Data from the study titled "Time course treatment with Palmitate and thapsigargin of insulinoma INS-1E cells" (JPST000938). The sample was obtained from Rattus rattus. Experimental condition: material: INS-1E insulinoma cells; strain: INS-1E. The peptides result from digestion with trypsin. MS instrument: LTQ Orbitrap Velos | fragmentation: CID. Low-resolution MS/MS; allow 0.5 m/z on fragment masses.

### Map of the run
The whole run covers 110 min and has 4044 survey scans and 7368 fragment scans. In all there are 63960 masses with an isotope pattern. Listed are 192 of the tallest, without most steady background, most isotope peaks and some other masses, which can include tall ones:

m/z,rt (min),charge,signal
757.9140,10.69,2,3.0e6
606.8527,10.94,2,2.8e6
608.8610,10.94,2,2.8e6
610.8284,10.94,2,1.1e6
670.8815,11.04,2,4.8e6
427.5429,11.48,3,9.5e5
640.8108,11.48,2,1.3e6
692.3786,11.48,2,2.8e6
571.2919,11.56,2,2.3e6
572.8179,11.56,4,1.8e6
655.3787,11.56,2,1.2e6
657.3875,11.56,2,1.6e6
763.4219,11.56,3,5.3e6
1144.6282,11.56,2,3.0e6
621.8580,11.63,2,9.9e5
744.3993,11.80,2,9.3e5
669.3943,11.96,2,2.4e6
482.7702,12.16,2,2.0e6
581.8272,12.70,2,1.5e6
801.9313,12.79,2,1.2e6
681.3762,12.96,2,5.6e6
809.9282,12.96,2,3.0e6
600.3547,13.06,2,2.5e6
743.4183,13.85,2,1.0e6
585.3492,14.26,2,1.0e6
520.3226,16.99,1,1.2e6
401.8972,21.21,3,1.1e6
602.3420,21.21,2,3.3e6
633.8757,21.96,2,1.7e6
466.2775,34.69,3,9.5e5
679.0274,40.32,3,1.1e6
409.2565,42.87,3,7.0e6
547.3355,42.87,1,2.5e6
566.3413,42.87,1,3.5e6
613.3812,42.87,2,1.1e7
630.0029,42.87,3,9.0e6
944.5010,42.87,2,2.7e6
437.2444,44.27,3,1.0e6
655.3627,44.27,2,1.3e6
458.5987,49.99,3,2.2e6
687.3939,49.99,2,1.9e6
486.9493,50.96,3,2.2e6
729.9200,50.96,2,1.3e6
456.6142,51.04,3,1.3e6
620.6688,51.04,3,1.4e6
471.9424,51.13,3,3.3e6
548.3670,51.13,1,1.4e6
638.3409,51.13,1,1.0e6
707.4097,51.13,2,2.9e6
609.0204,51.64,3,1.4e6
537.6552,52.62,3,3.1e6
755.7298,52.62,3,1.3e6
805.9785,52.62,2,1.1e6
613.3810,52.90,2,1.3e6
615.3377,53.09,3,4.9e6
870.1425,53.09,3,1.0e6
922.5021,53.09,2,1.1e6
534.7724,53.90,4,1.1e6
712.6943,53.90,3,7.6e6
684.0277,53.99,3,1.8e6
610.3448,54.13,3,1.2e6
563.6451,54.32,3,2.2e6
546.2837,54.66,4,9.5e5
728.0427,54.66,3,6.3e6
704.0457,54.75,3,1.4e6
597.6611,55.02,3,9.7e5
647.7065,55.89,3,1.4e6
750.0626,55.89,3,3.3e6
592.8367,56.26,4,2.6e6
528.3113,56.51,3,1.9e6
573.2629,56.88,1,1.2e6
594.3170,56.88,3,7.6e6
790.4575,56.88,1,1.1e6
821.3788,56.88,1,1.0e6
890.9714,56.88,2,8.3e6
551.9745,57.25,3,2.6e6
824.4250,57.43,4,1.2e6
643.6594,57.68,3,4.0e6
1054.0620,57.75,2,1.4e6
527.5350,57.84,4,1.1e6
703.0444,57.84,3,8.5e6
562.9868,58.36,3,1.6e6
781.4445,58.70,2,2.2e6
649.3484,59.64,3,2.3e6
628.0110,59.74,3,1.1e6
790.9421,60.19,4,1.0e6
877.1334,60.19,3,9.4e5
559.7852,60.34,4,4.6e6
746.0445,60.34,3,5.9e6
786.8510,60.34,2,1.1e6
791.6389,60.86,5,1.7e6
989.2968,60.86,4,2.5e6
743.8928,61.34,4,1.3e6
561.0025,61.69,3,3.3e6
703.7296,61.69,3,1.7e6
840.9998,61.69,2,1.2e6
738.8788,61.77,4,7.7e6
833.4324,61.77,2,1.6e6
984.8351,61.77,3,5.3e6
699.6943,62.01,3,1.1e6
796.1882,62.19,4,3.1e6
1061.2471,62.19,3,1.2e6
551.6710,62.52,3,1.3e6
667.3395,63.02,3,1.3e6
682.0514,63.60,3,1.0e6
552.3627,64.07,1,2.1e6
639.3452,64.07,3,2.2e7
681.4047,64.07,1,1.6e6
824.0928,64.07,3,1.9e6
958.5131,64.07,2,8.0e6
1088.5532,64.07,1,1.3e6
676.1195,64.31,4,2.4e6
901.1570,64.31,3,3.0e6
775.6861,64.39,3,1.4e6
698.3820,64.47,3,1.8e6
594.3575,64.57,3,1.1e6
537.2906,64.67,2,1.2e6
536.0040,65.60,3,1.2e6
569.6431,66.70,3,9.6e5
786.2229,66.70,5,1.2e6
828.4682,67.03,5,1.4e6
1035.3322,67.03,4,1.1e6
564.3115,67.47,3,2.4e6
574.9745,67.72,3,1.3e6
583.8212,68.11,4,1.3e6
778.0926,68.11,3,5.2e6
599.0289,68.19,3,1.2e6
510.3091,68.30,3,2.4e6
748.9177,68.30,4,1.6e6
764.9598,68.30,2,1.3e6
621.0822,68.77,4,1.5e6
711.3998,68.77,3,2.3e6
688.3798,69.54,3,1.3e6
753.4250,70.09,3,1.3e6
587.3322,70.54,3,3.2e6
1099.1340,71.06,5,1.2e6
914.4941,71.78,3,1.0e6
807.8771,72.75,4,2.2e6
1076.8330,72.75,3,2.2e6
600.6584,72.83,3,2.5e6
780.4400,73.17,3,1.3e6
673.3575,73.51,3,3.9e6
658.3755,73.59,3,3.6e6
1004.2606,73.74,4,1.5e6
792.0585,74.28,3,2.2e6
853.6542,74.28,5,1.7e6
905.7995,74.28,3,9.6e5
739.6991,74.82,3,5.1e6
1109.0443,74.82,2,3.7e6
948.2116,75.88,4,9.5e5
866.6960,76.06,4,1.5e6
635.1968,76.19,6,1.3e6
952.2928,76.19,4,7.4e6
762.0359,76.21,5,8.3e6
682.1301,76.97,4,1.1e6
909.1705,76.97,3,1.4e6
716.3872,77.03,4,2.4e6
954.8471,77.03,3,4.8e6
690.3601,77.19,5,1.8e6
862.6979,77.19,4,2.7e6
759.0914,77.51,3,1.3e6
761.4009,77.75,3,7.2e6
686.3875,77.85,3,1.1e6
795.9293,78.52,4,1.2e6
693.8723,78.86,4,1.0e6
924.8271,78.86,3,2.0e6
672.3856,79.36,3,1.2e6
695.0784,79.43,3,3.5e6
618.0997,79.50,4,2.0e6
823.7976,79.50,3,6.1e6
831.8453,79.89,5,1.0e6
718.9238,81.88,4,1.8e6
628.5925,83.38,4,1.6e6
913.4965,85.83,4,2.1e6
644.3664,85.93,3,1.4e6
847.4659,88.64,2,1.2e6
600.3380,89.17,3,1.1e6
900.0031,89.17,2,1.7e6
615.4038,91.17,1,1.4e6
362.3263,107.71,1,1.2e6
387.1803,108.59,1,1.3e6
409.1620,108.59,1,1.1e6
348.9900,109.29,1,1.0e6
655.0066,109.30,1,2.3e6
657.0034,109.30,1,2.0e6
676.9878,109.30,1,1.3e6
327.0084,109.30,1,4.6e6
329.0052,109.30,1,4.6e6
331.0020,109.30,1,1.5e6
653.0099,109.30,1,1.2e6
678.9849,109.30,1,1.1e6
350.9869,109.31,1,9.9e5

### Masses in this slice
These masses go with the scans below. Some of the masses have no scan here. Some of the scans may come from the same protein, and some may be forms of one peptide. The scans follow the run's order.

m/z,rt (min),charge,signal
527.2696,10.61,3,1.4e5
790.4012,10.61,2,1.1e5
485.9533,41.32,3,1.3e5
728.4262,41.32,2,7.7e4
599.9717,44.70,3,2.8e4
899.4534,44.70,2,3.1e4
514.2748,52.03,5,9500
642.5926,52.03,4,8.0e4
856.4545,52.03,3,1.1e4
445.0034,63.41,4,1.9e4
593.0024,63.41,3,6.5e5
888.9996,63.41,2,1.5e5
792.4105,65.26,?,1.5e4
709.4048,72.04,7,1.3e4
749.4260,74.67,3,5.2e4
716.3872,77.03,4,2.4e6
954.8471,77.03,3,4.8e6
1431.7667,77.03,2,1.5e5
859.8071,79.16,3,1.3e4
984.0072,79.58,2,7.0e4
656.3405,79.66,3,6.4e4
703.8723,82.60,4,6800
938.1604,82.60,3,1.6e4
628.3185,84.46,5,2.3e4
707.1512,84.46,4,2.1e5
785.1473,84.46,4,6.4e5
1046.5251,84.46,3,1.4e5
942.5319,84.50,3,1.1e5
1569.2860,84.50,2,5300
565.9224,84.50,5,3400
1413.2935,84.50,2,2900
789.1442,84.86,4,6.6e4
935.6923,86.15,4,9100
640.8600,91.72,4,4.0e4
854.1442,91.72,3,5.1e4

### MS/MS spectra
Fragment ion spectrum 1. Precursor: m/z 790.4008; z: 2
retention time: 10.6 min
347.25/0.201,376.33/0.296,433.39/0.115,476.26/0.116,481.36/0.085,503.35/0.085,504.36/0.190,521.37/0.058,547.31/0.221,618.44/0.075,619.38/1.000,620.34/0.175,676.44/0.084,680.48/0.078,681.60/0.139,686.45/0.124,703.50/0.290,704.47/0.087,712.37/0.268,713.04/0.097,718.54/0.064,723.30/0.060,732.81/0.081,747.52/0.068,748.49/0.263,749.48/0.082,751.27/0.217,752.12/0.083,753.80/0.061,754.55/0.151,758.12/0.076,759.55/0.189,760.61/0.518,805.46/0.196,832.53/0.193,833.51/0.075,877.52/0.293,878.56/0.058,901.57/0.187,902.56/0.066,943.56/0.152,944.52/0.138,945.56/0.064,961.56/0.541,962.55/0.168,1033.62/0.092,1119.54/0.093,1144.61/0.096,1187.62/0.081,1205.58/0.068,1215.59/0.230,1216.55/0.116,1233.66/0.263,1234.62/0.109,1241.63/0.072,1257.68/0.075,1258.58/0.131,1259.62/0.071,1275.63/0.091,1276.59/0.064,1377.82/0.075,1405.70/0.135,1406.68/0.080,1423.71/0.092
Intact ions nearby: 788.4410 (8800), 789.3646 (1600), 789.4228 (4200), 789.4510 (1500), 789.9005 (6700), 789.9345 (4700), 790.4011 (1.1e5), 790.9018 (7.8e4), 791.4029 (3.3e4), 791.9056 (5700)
Potential peptides:
* (itraq8)-AGADEERAETAR	0.99
Matched peaks:
  347.25 y3+
  376.33 b1+
  433.39 b2+
  476.26 y4+
  481.36 y8++
  504.36 b3+
  547.31 y5+
  619.38 b4+
  620.34 b4+ M+1
  686.45 y6-NH3+
  703.50 y6+
  704.47 y6+ M+1
  748.49 b5+
  749.48 b5+ M+1
  832.53 y7+
  833.51 y7+ M+1
  877.52 b6+
  878.56 b6+ M+1
  943.56 y8-H2O+
  961.56 y8+
  962.55 y8+ M+1
  1033.62 b7+
  1187.62 y11-NH3+
  1205.58 a9+
  1215.59 b9-H2O+
  1216.55 b9-H2O+ M+1
  1233.66 b9+
  1234.62 b9+ M+1
  1377.82 a11+
  1405.70 b11+
  1406.68 b11+ M+1

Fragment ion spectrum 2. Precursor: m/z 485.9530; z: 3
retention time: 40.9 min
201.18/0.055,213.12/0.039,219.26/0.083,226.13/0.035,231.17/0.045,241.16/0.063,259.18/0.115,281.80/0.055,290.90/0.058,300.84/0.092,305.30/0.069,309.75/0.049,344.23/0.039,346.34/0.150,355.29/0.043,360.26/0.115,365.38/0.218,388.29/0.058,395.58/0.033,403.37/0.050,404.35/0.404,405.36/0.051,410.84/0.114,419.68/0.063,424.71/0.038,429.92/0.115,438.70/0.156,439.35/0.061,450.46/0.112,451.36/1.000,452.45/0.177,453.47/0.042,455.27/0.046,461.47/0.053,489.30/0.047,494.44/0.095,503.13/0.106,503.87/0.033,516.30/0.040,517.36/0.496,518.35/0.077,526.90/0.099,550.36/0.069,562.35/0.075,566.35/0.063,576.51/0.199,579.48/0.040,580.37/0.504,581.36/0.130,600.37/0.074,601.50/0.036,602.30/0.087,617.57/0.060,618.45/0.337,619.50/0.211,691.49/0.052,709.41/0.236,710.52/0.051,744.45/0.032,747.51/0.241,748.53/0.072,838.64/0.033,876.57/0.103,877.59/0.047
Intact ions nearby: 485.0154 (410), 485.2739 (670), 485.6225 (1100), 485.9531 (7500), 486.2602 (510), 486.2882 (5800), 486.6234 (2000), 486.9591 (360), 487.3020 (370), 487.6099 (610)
Potential peptides:
* (itraq8)-VLTEEEK(itraq8)	0.90
* (itraq8)-VITEEEK(itraq8)	0.05
Matched peaks under the best match:
  259.18 b2++
  355.29 y3++
  365.38 b4-H2O++
  404.35 b1+
  405.36 b1+ M+1
  410.84 y4-H2O++
  429.92 b5-H2O++
  438.70 b5++
  451.36 y1+
  452.45 y1+ M+1
  494.44 b6-H2O++
  517.36 b2+
  518.35 b2+ M+1
  526.90 y6++
  562.35 y2-H2O+
  580.37 y2+
  581.36 y2+ M+1
  618.45 b3+
  691.49 y3-H2O+
  709.41 y3+
  710.52 y3+ M+1
  747.51 b4+
  748.53 b4+ M+1
  876.57 b5+
  877.59 b5+ M+1

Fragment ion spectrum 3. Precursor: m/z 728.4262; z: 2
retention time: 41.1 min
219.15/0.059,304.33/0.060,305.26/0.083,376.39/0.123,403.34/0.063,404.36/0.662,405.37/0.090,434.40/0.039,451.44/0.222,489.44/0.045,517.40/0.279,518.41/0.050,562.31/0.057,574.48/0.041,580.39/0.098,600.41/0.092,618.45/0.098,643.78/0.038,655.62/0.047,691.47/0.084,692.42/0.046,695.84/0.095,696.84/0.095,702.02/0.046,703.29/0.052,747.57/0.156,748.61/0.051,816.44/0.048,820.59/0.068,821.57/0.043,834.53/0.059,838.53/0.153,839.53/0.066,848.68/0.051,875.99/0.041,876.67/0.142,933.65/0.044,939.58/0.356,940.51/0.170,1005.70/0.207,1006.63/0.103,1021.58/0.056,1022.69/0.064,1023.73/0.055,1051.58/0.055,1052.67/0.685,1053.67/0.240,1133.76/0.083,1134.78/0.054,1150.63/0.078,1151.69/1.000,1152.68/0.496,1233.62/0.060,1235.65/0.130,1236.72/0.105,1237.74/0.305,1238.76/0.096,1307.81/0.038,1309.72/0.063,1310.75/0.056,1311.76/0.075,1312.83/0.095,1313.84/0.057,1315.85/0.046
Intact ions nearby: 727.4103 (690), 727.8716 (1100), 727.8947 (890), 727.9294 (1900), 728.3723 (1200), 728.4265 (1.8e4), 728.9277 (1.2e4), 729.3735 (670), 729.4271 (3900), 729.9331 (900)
Same neutral mass as scan 2, at another charge and at about the same time. Shared peaks include that scan's b1+, b2+, b3+, b4+, b5+, y1+ and y2+.
Potential peptides:
* (itraq8)-VLTEEEK(itraq8)	0.90
* (itraq8)-VITEEEK(itraq8)	0.05
Matched peaks under the best match:
  376.39 a1+
  404.36 b1+
  405.37 b1+ M+1
  434.40 y1-NH3+
  451.44 y1+
  489.44 a2+
  517.40 b2+
  518.41 b2+ M+1
  580.39 y2+
  600.41 b3-H2O+
  618.45 b3+
  691.47 y3-H2O+
  747.57 b4+
  748.61 b4+ M+1
  820.59 y4-H2O+
  838.53 y4+
  839.53 y4+ M+1
  848.68 a5+
  876.67 b5+
  939.58 y5+
  940.51 y5+ M+1
  1005.70 b6+
  1006.63 b6+ M+1
  1052.67 y6+
  1053.67 y6+ M+1

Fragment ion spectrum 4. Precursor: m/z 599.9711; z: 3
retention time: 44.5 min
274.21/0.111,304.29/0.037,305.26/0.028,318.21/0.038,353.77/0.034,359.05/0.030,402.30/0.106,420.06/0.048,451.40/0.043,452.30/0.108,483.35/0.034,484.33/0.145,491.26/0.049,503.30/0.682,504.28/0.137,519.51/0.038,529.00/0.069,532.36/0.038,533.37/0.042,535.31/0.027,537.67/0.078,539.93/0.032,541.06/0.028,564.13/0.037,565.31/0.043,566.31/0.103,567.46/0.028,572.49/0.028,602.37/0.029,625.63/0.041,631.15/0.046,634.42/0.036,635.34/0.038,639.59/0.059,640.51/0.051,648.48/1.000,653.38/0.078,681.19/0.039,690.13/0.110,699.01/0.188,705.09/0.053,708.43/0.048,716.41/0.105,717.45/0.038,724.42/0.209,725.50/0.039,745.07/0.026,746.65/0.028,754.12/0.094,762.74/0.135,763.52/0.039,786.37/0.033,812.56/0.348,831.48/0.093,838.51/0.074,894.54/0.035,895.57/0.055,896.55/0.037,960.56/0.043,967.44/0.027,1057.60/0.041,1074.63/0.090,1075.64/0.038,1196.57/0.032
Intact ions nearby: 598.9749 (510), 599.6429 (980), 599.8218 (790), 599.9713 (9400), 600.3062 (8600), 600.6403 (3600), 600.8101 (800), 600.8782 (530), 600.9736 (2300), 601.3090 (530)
Potential peptides:
* (itraq8)-FNSANEDNVTQVR	0.99
Matched peaks:
  274.21 y2+
  402.30 y3+
  452.30 b1+
  484.33 b6++
  503.30 y4+
  504.28 y4+ M+1
  566.31 b2+
  567.46 b2+ M+1
  602.37 y5+
  635.34 b3-H2O+
  648.48 b9++
  653.38 b3+
  690.13 b10-H2O++
  699.01 b10++
  716.41 y6+
  717.45 y6+ M+1
  724.42 b4+
  725.50 b4+ M+1
  754.12 b11-H2O++
  762.74 b11++
  812.56 b12++
  831.48 y7+
  838.51 b5+
  960.56 y8+
  967.44 b6+
  1074.63 y9+
  1075.64 y9+ M+1
  1196.57 b8+

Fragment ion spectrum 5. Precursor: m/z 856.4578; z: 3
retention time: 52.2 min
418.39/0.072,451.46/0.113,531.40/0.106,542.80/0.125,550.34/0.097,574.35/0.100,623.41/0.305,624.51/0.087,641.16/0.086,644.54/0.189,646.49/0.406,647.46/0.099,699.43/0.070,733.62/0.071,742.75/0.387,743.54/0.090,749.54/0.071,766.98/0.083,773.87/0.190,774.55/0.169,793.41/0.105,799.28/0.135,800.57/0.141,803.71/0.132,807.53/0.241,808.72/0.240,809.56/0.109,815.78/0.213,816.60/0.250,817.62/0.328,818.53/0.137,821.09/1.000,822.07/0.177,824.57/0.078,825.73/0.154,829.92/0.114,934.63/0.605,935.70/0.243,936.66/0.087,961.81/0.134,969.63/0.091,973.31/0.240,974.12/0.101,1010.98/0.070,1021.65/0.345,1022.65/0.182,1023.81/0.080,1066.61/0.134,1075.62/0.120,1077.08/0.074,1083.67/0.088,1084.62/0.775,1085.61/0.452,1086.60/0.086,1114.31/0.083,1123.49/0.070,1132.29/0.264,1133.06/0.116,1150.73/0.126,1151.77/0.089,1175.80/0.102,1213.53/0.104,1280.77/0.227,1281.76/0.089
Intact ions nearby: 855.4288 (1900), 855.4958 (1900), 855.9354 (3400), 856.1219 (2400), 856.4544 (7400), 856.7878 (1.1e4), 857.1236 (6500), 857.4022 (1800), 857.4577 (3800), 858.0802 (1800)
Potential peptides:
* (itraq8)-LLDEGHDPVHESPVDTAK(itraq8)	0.99
Matched peaks:
  418.39 b1+
  451.46 y1+
  531.40 b2+
  542.80 b7++
  623.41 y3+
  624.51 y3+ M+1
  641.16 b9++
  644.54 y9++
  646.49 b3+
  647.46 b3+ M+1
  733.62 y11-H2O++
  742.75 y11++
  773.87 b11++
  817.62 b12++
  934.63 y6+
  935.70 y6+ M+1
  961.81 y15++
  969.63 b6+
  973.31 b15++
  1021.65 y7+
  1022.65 y7+ M+1
  1066.61 b7-H2O+ or y17-H2O++
  1075.62 y17++
  1084.62 b7+
  1085.61 b7+ M+1
  1150.73 y8+
  1151.77 y8+ M+1
  1280.77 b9+
  1281.76 b9+ M+1

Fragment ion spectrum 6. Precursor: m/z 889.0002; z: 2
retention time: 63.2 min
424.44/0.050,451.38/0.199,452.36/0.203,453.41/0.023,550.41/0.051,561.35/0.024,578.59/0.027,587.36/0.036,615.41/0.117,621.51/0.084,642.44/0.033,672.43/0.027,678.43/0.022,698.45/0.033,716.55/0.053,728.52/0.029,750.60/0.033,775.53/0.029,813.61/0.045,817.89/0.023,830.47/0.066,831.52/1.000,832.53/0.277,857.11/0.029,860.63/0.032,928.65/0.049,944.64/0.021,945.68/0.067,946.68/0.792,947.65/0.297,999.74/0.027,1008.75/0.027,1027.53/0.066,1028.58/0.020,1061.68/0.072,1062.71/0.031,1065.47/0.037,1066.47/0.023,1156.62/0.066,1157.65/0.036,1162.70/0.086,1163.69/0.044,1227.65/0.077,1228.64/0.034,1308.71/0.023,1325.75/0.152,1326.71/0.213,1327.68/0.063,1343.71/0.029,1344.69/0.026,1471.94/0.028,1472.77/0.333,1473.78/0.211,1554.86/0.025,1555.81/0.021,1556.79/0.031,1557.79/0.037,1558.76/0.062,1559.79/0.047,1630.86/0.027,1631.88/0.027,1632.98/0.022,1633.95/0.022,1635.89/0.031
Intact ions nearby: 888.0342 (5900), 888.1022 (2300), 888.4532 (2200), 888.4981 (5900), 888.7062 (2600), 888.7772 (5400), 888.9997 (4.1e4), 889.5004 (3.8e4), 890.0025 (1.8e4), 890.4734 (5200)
Potential peptides:
* (itraq8)-FYTDPVEAVK(itraq8)	0.99
Matched peaks:
  424.44 a1+
  451.38 y1+
  452.36 b1+
  453.41 b1+ M+1
  550.41 y2+
  587.36 a2+
  615.41 b2+
  621.51 y3+
  698.45 b3-H2O+
  716.55 b3+
  750.60 y4+
  813.61 b4-H2O+
  831.52 b4+
  946.68 y6+
  947.65 y6+ M+1
  1027.53 b6+
  1028.58 b6+ M+1
  1061.68 y7+
  1062.71 y7+ M+1
  1156.62 b7+
  1157.65 b7+ M+1
  1162.70 y8+
  1163.69 y8+ M+1
  1227.65 b8+
  1228.64 b8+ M+1
  1325.75 y9+
  1326.71 b9+
  1327.68 b9+ M+1

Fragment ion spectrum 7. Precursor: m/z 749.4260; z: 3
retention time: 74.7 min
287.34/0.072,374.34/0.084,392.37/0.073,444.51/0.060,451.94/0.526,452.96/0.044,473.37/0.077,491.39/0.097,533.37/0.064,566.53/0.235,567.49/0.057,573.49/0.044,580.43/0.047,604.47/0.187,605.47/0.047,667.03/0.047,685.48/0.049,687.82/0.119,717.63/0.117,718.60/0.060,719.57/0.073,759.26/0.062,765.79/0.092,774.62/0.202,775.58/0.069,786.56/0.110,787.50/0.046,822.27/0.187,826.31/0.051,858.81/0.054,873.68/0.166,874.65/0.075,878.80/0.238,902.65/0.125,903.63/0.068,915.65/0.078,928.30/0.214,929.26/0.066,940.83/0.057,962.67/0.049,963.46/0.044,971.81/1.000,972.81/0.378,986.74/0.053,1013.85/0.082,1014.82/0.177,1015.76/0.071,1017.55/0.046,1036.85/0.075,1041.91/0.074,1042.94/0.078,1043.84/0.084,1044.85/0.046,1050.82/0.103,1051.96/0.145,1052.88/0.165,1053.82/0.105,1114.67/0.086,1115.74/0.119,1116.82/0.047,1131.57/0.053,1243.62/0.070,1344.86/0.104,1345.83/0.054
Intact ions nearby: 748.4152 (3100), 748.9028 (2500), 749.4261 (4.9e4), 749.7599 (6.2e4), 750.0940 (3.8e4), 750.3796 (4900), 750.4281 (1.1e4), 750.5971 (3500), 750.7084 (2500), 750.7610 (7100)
Potential peptides:
* (itraq8)-SVIIGVIEGGDVTEERLR	0.99
Matched peaks:
  287.34 y4++
  392.37 b1+
  444.51 y3+
  451.94 y7++
  473.37 b2-H2O+
  491.39 b2+
  566.53 y10++
  573.49 y4+
  604.47 b3+
  605.47 b3+ M+1
  685.48 y5-NH3+
  687.82 y12++
  717.63 b4+
  718.60 b4+ M+1
  765.79 y14++
  774.62 b5+
  775.58 b5+ M+1
  786.56 y6-NH3+
  787.50 y6-NH3+ M+1
  822.27 y15++
  873.68 b6+
  874.65 b6+ M+1
  878.80 y16++
  902.65 y7+
  903.63 y7+ M+1
  928.30 y17++
  986.74 b7+
  1017.55 y8+
  1036.85 b17++
  1114.67 y10-NH3+
  1115.74 b8+
  1116.82 b8+ M+1
  1131.57 y10+
  1344.86 b11+
  1345.83 b11+ M+1

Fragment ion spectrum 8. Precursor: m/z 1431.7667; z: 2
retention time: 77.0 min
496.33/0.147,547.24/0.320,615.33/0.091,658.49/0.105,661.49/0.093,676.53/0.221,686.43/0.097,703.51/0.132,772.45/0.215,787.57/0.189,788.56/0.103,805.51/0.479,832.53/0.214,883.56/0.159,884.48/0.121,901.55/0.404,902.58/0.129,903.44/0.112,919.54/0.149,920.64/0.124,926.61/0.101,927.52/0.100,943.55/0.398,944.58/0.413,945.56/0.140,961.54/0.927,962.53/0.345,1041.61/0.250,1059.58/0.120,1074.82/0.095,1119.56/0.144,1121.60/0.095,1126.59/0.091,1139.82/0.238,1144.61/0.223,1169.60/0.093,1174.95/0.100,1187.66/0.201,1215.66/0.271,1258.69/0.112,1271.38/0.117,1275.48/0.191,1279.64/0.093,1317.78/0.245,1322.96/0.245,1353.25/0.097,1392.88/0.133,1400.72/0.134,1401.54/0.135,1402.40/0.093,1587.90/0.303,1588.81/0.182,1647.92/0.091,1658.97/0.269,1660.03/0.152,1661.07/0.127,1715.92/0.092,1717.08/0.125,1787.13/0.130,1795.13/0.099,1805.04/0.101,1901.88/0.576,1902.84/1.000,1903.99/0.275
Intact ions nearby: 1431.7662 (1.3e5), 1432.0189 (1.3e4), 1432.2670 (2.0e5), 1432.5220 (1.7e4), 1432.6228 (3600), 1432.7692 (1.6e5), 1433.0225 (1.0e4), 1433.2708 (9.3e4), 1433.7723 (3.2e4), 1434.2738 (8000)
Against scan 1, the neutral mass is about 1282.73 Da heavier. Shared peaks include scan 1's y5+, y6+, y7+ and y8+. Shifted by that mass: that scan's b1+ to 1658.97 (b13+ here), b2+ to 1715.92 (b14+ here), b3+ to 1787.13 (b15+ here), b4+ to 1901.88 (b16+ here).
Potential peptides:
* (ac)-ASLSLAPVNIFK(itraq8)AGADEERAETAR	0.99
Matched peaks:
  496.33 b5-H2O+
  547.24 y5+
  703.51 y6+
  832.53 y7+
  961.54 y8+
  962.53 y8+ M+1
  1041.61 y16++
  1139.82 y18++
  1275.48 y12+
  1587.90 b12+
  1588.81 b12+ M+1
  1658.97 b13+
  1660.03 b13+ M+1
  1715.92 b14+
  1787.13 b15+
  1901.88 b16+

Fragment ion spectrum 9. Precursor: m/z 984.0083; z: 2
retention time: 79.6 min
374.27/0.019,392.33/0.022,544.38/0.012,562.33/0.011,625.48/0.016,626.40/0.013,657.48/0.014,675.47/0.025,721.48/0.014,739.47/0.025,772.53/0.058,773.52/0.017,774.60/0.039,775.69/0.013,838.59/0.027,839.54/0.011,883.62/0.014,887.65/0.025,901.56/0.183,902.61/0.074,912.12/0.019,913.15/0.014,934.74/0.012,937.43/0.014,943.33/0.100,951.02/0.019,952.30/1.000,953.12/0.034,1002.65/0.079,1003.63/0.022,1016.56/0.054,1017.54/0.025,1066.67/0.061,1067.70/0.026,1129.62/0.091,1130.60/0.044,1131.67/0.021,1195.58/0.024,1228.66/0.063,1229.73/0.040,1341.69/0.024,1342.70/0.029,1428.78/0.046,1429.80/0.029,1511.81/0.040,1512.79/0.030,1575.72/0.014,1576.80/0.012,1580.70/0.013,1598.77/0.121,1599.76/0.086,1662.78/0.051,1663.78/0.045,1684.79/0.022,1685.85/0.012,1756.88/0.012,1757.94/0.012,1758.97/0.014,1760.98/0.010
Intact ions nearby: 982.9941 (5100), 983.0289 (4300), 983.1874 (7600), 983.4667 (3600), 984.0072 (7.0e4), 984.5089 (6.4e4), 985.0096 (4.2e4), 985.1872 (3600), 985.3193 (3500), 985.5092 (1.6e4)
Potential peptides:
* (itraq8)-SM(ox)SLVLDEFYSSLR	0.99
Matched peaks:
  392.33 b1+
  721.48 b4-H2O+
  739.47 b4+
  772.53 y6+
  773.52 y6+ M+1
  838.59 b5+
  839.54 b5+ M+1
  901.56 y7+
  902.61 y7+ M+1
  1016.56 y8+
  1017.54 y8+ M+1
  1066.67 b7+
  1067.70 b7+ M+1
  1129.62 y9+
  1130.60 y9+ M+1
  1195.58 b8+
  1228.66 y10+
  1229.73 y10+ M+1
  1341.69 y11+
  1342.70 b9+
  1428.78 y12+
  1429.80 y12+ M+1

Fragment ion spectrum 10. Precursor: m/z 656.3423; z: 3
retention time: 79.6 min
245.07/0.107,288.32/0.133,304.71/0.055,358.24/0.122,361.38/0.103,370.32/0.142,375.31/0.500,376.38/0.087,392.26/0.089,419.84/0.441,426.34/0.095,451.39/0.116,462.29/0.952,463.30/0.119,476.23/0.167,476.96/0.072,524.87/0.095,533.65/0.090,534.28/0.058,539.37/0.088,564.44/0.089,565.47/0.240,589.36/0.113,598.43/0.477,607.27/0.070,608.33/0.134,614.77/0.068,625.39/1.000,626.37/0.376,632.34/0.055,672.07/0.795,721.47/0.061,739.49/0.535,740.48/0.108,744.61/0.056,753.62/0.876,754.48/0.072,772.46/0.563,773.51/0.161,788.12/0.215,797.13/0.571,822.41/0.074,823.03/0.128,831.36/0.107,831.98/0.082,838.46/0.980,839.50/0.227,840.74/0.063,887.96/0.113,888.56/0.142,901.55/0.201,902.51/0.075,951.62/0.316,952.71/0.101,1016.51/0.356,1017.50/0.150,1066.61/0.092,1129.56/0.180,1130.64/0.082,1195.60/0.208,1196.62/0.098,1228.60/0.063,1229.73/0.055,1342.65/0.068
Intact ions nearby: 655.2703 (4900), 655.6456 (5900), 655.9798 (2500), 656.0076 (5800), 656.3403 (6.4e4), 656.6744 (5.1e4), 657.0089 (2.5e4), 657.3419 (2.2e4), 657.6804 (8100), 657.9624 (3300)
Same neutral mass as scan 9, at another charge and at about the same time. Shared peaks include that scan's b7+, b8+, b9+, y6+, y7+, y8+, y9+ and y10+.
Potential peptides:
* (itraq8)-SM(ox)SLVLDEFYSSLR	0.99
Matched peaks:
  288.32 y2+
  358.24 y3-NH3+
  370.32 b4++
  375.31 y3+
  376.38 y3+ M+1
  392.26 b1+
  419.84 b5++
  451.39 y7++
  462.29 y4+
  463.30 y4+ M+1
  524.87 b7-H2O++
  539.37 b2+
  565.47 y9++
  589.36 b8-H2O++
  598.43 b8++ or a3+
  608.33 b3-H2O+ or y5-NH3+
  614.77 y10++
  625.39 y5+
  672.07 b9++
  721.47 b4-H2O+
  739.49 b4+
  740.48 b4+ M+1
  744.61 b10-H2O++
  753.62 b10++
  772.46 y6+
  773.51 y6+ M+1
  788.12 b11-H2O++
  797.13 b11++
  838.46 b5+
  839.50 b5+ M+1
  887.96 b13-H2O++
  901.55 y7+
  902.51 y7+ M+1
  951.62 b6+
  952.71 b6+ M+1
  1016.51 y8+
  1017.50 y8+ M+1
  1066.61 b7+
  1129.56 y9+
  1130.64 y9+ M+1
  1195.60 b8+
  1196.62 b8+ M+1
  1228.60 y10+
  1229.73 y10+ M+1
  1342.65 b9+

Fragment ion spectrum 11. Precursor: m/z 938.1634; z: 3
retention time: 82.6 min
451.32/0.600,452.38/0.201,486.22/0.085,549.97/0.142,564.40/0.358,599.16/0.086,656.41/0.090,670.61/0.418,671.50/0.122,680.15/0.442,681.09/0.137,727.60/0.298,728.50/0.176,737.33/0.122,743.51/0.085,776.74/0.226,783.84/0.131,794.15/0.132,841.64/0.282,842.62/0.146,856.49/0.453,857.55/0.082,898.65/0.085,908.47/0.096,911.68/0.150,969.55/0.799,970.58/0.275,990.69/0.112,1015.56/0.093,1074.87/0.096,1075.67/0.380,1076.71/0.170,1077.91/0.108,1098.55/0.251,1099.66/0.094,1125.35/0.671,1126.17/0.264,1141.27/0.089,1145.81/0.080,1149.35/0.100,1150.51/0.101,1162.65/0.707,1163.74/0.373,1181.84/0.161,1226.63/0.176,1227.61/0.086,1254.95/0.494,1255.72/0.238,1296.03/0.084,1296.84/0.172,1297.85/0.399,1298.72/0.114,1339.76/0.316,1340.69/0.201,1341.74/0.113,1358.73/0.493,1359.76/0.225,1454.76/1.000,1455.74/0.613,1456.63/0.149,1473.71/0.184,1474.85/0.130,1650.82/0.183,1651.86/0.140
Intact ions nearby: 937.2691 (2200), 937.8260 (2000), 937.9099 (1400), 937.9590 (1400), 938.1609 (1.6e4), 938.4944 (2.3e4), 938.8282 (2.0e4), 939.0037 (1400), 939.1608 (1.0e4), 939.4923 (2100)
Potential peptides:
* (itraq8)-M(ox)GM(ox)SIIEQLDPVSFSNYLK(itraq8)	0.99
Matched peaks:
  451.32 y1+
  549.97 b7++
  564.40 y2+
  656.41 b3+
  670.61 b9++
  680.15 y9++
  727.60 y3+
  728.50 y3+ M+1
  737.33 y10++
  743.51 b4+
  776.74 b11++
  794.15 y11++
  841.64 y4+
  842.62 y4+ M+1
  856.49 b5+
  857.55 b5+ M+1
  969.55 b6+
  970.58 b6+ M+1
  1075.67 y6+
  1076.71 y6+ M+1
  1098.55 b7+
  1099.66 b7+ M+1
  1125.35 b17++
  1162.65 y7+
  1163.74 y7+ M+1
  1181.84 b18++
  1226.63 b8+
  1227.61 b8+ M+1
  1339.76 b9+
  1340.69 b9+ M+1
  1358.73 y9+
  1359.76 y9+ M+1
  1454.76 b10+
  1455.74 b10+ M+1
  1473.71 y10+
  1474.85 y10+ M+1
  1650.82 b12+
  1651.86 b12+ M+1

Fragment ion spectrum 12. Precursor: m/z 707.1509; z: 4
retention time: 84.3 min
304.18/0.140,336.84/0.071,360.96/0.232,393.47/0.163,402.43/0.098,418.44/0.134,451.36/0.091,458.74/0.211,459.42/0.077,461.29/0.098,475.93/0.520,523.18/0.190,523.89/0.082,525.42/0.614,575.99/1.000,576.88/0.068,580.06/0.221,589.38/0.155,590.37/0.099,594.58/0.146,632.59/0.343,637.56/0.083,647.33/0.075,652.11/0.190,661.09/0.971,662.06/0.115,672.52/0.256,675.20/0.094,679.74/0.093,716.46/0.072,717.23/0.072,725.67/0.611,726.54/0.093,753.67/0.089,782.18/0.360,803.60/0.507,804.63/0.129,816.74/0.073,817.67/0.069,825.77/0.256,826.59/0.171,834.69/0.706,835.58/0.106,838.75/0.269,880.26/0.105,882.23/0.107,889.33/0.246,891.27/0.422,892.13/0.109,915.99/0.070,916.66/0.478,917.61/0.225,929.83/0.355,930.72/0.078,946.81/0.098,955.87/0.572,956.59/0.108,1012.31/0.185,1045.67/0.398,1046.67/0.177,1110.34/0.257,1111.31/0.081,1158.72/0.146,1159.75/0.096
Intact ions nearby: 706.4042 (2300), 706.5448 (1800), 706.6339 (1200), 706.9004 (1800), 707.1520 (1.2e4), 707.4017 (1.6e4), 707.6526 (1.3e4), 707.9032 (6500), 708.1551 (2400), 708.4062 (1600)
Potential peptides:
* (itraq8)-NGLTLIELW(diox)EGLTVDDIRK(itraq8)	0.90
Matched peaks:
  360.96 y3++
  418.44 y4++
  451.36 y1+
  475.93 y5++
  525.42 y6++
  575.99 y7++
  589.38 b3+
  594.58 y12+++
  632.59 y8++
  637.56 y13+++
  661.09 y9++
  672.52 b4-H2O+
  675.20 y14+++
  716.46 y10-H2O++
  725.67 y10++
  753.67 b10++
  782.18 b11++
  803.60 b5+
  804.63 b5+ M+1
  834.69 y11++
  838.75 b12++
  880.26 b13-H2O++
  889.33 b13++
  891.27 y12++
  916.66 b6+
  917.61 b6+ M+1
  929.83 b14-H2O++
  955.87 y13++
  1012.31 y14++
  1045.67 b7+
  1046.67 b7+ M+1
  1110.34 b17++ or y16-H2O++
  1158.72 b8+
  1159.75 b8+ M+1

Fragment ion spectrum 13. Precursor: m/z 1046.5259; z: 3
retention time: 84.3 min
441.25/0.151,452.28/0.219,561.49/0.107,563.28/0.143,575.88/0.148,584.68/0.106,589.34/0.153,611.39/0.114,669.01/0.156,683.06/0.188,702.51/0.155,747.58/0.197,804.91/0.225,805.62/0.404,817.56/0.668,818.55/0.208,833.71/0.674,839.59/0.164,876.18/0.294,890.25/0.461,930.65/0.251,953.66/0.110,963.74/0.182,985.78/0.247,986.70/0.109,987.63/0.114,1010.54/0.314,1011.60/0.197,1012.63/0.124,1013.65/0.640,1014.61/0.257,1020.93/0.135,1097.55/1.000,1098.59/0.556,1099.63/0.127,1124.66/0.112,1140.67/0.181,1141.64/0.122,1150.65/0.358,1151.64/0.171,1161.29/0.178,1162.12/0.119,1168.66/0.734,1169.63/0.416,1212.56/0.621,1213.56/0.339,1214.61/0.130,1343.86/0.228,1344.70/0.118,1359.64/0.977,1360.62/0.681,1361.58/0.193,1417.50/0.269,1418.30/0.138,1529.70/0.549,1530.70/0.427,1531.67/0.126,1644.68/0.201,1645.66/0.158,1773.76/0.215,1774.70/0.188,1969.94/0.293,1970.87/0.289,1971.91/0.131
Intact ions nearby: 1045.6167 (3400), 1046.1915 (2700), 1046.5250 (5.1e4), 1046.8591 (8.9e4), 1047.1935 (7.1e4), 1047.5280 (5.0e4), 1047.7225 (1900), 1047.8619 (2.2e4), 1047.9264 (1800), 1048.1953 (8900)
Potential peptides:
* (itraq8)-FHLDLTHPVEDGIFDSGNFEQFLR	0.99
Matched peaks:
  452.28 b1+
  563.28 y4+
  589.34 b2+
  683.06 b9++
  702.51 b3+
  747.58 b10++
  804.91 b11++
  817.56 b4+
  818.55 b4+ M+1
  833.71 b12++
  839.59 y6+
  890.25 b13++
  930.65 b5+
  963.74 b14++
  985.78 y17++
  1010.54 y8+
  1011.60 y8+ M+1
  1013.65 b6-H2O+
  1014.61 b6-H2O+ M+1
  1020.93 b15++
  1097.55 y9+
  1098.59 y9+ M+1
  1140.67 a7+
  1161.29 y20++
  1168.66 b7+
  1169.63 b7+ M+1
  1212.56 y10+
  1213.56 y10+ M+1
  1343.86 y23++
  1359.64 y11+
  1360.62 y11+ M+1
  1529.70 y13+
  1530.70 y13+ M+1
  1644.68 y14+
  1645.66 y14+ M+1
  1773.76 y15+
  1774.70 y15+ M+1
  1969.94 y17+
  1970.87 y17+ M+1

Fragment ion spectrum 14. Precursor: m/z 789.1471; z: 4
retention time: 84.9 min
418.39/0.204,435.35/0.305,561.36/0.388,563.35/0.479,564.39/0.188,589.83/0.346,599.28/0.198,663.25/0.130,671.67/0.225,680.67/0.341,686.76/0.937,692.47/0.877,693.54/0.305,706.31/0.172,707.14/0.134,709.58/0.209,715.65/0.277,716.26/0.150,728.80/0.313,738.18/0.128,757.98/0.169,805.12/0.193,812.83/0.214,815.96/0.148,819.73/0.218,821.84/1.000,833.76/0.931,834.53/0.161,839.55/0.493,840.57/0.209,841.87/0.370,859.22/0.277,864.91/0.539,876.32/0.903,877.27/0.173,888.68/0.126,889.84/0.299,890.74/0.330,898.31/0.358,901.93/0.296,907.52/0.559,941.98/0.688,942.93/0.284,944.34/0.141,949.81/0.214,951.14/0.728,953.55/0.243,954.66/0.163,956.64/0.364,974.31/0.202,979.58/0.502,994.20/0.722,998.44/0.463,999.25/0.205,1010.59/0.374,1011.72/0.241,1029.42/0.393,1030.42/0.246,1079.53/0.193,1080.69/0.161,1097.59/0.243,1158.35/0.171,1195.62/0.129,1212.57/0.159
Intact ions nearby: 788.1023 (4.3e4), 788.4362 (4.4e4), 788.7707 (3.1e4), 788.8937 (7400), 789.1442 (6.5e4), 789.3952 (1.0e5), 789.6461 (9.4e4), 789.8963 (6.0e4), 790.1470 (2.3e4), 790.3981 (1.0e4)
Potential peptides:
* (itraq8)-FH(ox)LDLTHPVEDGIFDSGNFEQFLR	0.45
* (itraq8)-FHLDLTHP(ox)VEDGIFDSGNFEQFLR	0.15
* (itraq8)-FHLDLTH(ox)PVEDGIFDSGNFEQFLR	0.10
Matched peaks under the best match:
  435.35 y3+
  563.35 y4+
  564.39 y4+ M+1
  686.76 b15+++
  692.47 y5+
  693.54 y5+ M+1
  839.55 y6+
  840.57 y6+ M+1
  841.87 b12++
  898.31 b13++
  907.52 b21+++
  953.55 y7+
  954.66 y7+ M+1
  994.20 b23+++
  1010.59 y8+
  1011.72 y8+ M+1
  1029.42 b15++
  1097.59 y9+
  1158.35 b18++
  1195.62 y10-NH3+
  1212.57 y10+

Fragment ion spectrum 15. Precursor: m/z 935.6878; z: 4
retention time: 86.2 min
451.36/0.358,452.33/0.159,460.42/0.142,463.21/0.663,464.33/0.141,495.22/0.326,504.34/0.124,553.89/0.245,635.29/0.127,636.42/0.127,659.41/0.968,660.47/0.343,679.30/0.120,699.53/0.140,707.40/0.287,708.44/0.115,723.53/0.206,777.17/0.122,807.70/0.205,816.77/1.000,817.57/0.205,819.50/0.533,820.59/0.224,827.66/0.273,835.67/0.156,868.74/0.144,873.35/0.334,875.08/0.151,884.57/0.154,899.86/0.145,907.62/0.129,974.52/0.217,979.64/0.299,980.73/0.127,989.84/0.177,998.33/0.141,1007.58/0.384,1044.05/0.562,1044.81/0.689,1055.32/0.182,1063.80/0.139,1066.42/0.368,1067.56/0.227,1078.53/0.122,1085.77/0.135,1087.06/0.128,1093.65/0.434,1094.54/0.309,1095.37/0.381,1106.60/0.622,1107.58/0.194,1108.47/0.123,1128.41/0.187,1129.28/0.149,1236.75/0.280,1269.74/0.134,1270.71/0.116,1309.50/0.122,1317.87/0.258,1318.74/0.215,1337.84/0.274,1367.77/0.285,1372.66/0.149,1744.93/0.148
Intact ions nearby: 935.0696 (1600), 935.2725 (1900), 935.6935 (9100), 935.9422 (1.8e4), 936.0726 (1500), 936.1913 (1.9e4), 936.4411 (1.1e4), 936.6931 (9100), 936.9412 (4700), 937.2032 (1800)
Potential peptides:
* (itraq8)-AM(ox)LAGATAVYSQFITQLTDENQSC(cam)C(cam)PVC(cam)QR	0.99
Matched peaks:
  463.21 y3+
  464.33 y3+ M+1
  495.22 a2+
  636.42 b3+
  659.41 y5+
  660.47 y5+ M+1
  707.40 b4+
  708.44 b4+ M+1
  819.50 y6+
  820.59 y6+ M+1
  998.33 y16++
  1007.58 b8+
  1044.05 b17++
  1055.32 y17++
  1066.42 y8+
  1067.56 y8+ M+1
  1085.77 b18-H2O++
  1106.60 b9+
  1107.58 b9+ M+1
  1128.41 y18++
  1269.74 b10+
  1270.71 b10+ M+1
  1317.87 y21++
  1337.84 b22++
  1744.93 b14+

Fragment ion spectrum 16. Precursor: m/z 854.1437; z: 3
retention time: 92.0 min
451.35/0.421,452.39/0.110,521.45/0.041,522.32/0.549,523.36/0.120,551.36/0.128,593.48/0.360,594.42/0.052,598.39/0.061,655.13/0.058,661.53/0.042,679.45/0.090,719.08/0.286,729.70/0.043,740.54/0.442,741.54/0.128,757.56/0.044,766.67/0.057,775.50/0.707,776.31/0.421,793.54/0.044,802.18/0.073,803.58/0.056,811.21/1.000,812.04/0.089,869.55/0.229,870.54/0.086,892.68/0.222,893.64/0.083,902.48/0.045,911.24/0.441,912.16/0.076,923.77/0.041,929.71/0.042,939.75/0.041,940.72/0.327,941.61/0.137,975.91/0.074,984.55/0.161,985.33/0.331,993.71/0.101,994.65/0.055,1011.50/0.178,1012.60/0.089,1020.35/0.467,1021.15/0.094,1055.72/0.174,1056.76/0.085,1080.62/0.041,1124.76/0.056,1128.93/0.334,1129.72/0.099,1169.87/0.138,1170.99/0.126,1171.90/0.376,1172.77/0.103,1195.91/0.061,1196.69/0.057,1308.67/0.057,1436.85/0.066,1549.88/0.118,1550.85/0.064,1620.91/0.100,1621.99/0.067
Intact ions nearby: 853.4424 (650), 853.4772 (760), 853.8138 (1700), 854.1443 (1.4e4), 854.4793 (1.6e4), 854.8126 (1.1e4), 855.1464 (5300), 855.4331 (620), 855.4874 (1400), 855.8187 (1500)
Potential peptides:
* (itraq8)-FVQNVTSDLQLAAEFAAK(itraq8)	0.99
Matched peaks:
  451.35 y1+
  522.32 y2+
  551.36 b2+
  593.48 y3+
  594.42 y3+ M+1
  598.39 b8++
  655.13 b9++
  661.53 b3-H2O+
  679.45 b3+
  719.08 b10++
  740.54 y4+
  741.54 y4+ M+1
  766.67 b11-H2O++
  775.50 b11++ or b4-H2O+
  793.54 b4+
  802.18 b12-H2O++
  811.21 b12++
  869.55 y5+
  870.54 y5+ M+1
  892.68 b5+
  893.64 b5+ M+1
  911.24 b14++
  940.72 y6+
  984.55 b15++
  993.71 b6+ or y7-H2O+
  1020.35 b16++
  1080.62 b7+
  1124.76 y8+
  1308.67 b9+
  1436.85 b10+
  1549.88 b11+
  1620.91 b12+
  1621.99 b12+ M+1

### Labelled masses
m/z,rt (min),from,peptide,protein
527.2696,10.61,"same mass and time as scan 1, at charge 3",(itraq8)-AGADEERAETAR,Cct2
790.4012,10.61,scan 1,(itraq8)-AGADEERAETAR,Cct2
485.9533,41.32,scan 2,(itraq8)-VLTEEEK(itraq8),Chgb (or a close relative)
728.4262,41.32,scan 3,(itraq8)-VLTEEEK(itraq8),Chgb (or a close relative)
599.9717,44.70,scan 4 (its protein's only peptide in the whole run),(itraq8)-FNSANEDNVTQVR,Cat (rests on one peptide)
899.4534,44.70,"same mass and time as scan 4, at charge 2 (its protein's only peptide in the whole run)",(itraq8)-FNSANEDNVTQVR,Cat (rests on one peptide)
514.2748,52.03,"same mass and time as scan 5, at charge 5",(itraq8)-LLDEGHDPVHESPVDTAK(itraq8),Chgb
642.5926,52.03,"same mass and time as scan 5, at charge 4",(itraq8)-LLDEGHDPVHESPVDTAK(itraq8),Chgb
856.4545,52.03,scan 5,(itraq8)-LLDEGHDPVHESPVDTAK(itraq8),Chgb
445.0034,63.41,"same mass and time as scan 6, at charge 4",(itraq8)-FYTDPVEAVK(itraq8),Oxct1
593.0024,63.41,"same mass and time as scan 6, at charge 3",(itraq8)-FYTDPVEAVK(itraq8),Oxct1
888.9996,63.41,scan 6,(itraq8)-FYTDPVEAVK(itraq8),Oxct1
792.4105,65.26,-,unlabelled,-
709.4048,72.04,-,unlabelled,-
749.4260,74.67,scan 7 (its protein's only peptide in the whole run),(itraq8)-SVIIGVIEGGDVTEERLR,Qtrt2 (rests on one peptide)
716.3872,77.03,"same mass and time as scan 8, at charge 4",(ac)-ASLSLAPVNIFK(itraq8)AGADEERAETAR,Cct2
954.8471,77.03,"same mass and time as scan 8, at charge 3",(ac)-ASLSLAPVNIFK(itraq8)AGADEERAETAR,Cct2
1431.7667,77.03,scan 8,(ac)-ASLSLAPVNIFK(itraq8)AGADEERAETAR,Cct2
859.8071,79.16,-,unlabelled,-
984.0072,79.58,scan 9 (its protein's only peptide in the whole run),(itraq8)-SM(ox)SLVLDEFYSSLR,Gpn1 (rests on one peptide)
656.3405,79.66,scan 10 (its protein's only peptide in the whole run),(itraq8)-SM(ox)SLVLDEFYSSLR,Gpn1 (rests on one peptide)
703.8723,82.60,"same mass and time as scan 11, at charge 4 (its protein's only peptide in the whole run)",(itraq8)-M(ox)GM(ox)SIIEQLDPVSFSNYLK(itraq8),Memo1 (rests on one peptide)
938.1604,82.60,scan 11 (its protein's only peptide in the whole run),(itraq8)-M(ox)GM(ox)SIIEQLDPVSFSNYLK(itraq8),Memo1 (rests on one peptide)
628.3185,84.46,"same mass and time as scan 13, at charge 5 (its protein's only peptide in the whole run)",(itraq8)-FHLDLTHPVEDGIFDSGNFEQFLR,Rpl22l1 (rests on one peptide)
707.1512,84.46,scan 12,(itraq8)-NGLTLIELW(diox)EGLTVDDIRK(itraq8),Oxct1
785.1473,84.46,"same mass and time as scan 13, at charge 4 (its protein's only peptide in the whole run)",(itraq8)-FHLDLTHPVEDGIFDSGNFEQFLR,Rpl22l1 (rests on one peptide)
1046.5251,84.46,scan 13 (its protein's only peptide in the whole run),(itraq8)-FHLDLTHPVEDGIFDSGNFEQFLR,Rpl22l1 (rests on one peptide)
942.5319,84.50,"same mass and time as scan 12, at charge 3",(itraq8)-NGLTLIELW(diox)EGLTVDDIRK(itraq8),Oxct1
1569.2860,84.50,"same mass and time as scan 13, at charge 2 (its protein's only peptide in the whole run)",(itraq8)-FHLDLTHPVEDGIFDSGNFEQFLR,Rpl22l1 (rests on one peptide)
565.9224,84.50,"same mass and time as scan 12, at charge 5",(itraq8)-NGLTLIELW(diox)EGLTVDDIRK(itraq8),Oxct1
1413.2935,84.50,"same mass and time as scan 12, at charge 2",(itraq8)-NGLTLIELW(diox)EGLTVDDIRK(itraq8),Oxct1
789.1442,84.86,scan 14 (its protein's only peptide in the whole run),(itraq8)-FH(ox)LDLTHPVEDGIFDSGNFEQFLR (only a guess),"Rpl22l1, if the peptide is right (rests on one peptide)"
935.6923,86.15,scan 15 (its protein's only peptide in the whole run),(itraq8)-AM(ox)LAGATAVYSQFITQLTDENQSC(cam)C(cam)PVC(cam)QR,Rad50 (rests on one peptide)
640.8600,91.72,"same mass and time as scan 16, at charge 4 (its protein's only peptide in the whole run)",(itraq8)-FVQNVTSDLQLAAEFAAK(itraq8),Foxk1 (rests on one peptide)
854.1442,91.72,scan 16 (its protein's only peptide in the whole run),(itraq8)-FVQNVTSDLQLAAEFAAK(itraq8),Foxk1 (rests on one peptide)

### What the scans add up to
- Scans 1 and 8: 2 peptides of T-complex protein 1 subunit beta (Cct2, Q5XIM9, Rattus norvegicus). These scans cover residues 2-25 of its 535 residues.
- Scans 2, 3 and 5: 2 peptides of Secretogranin-1 (Chgb, O35314, Rattus norvegicus). These scans cover residues 435-452 and 645-651 of its 675 residues. 1 of the peptides could also come from a close relative.
- Scans 6 and 12: 2 peptides of Succinyl-CoA:3-ketoacid coenzyme A transferase 1, mitochondrial (Oxct1, B2GV06, Rattus norvegicus). These scans cover residues 42-51 and 482-500 of its 520 residues.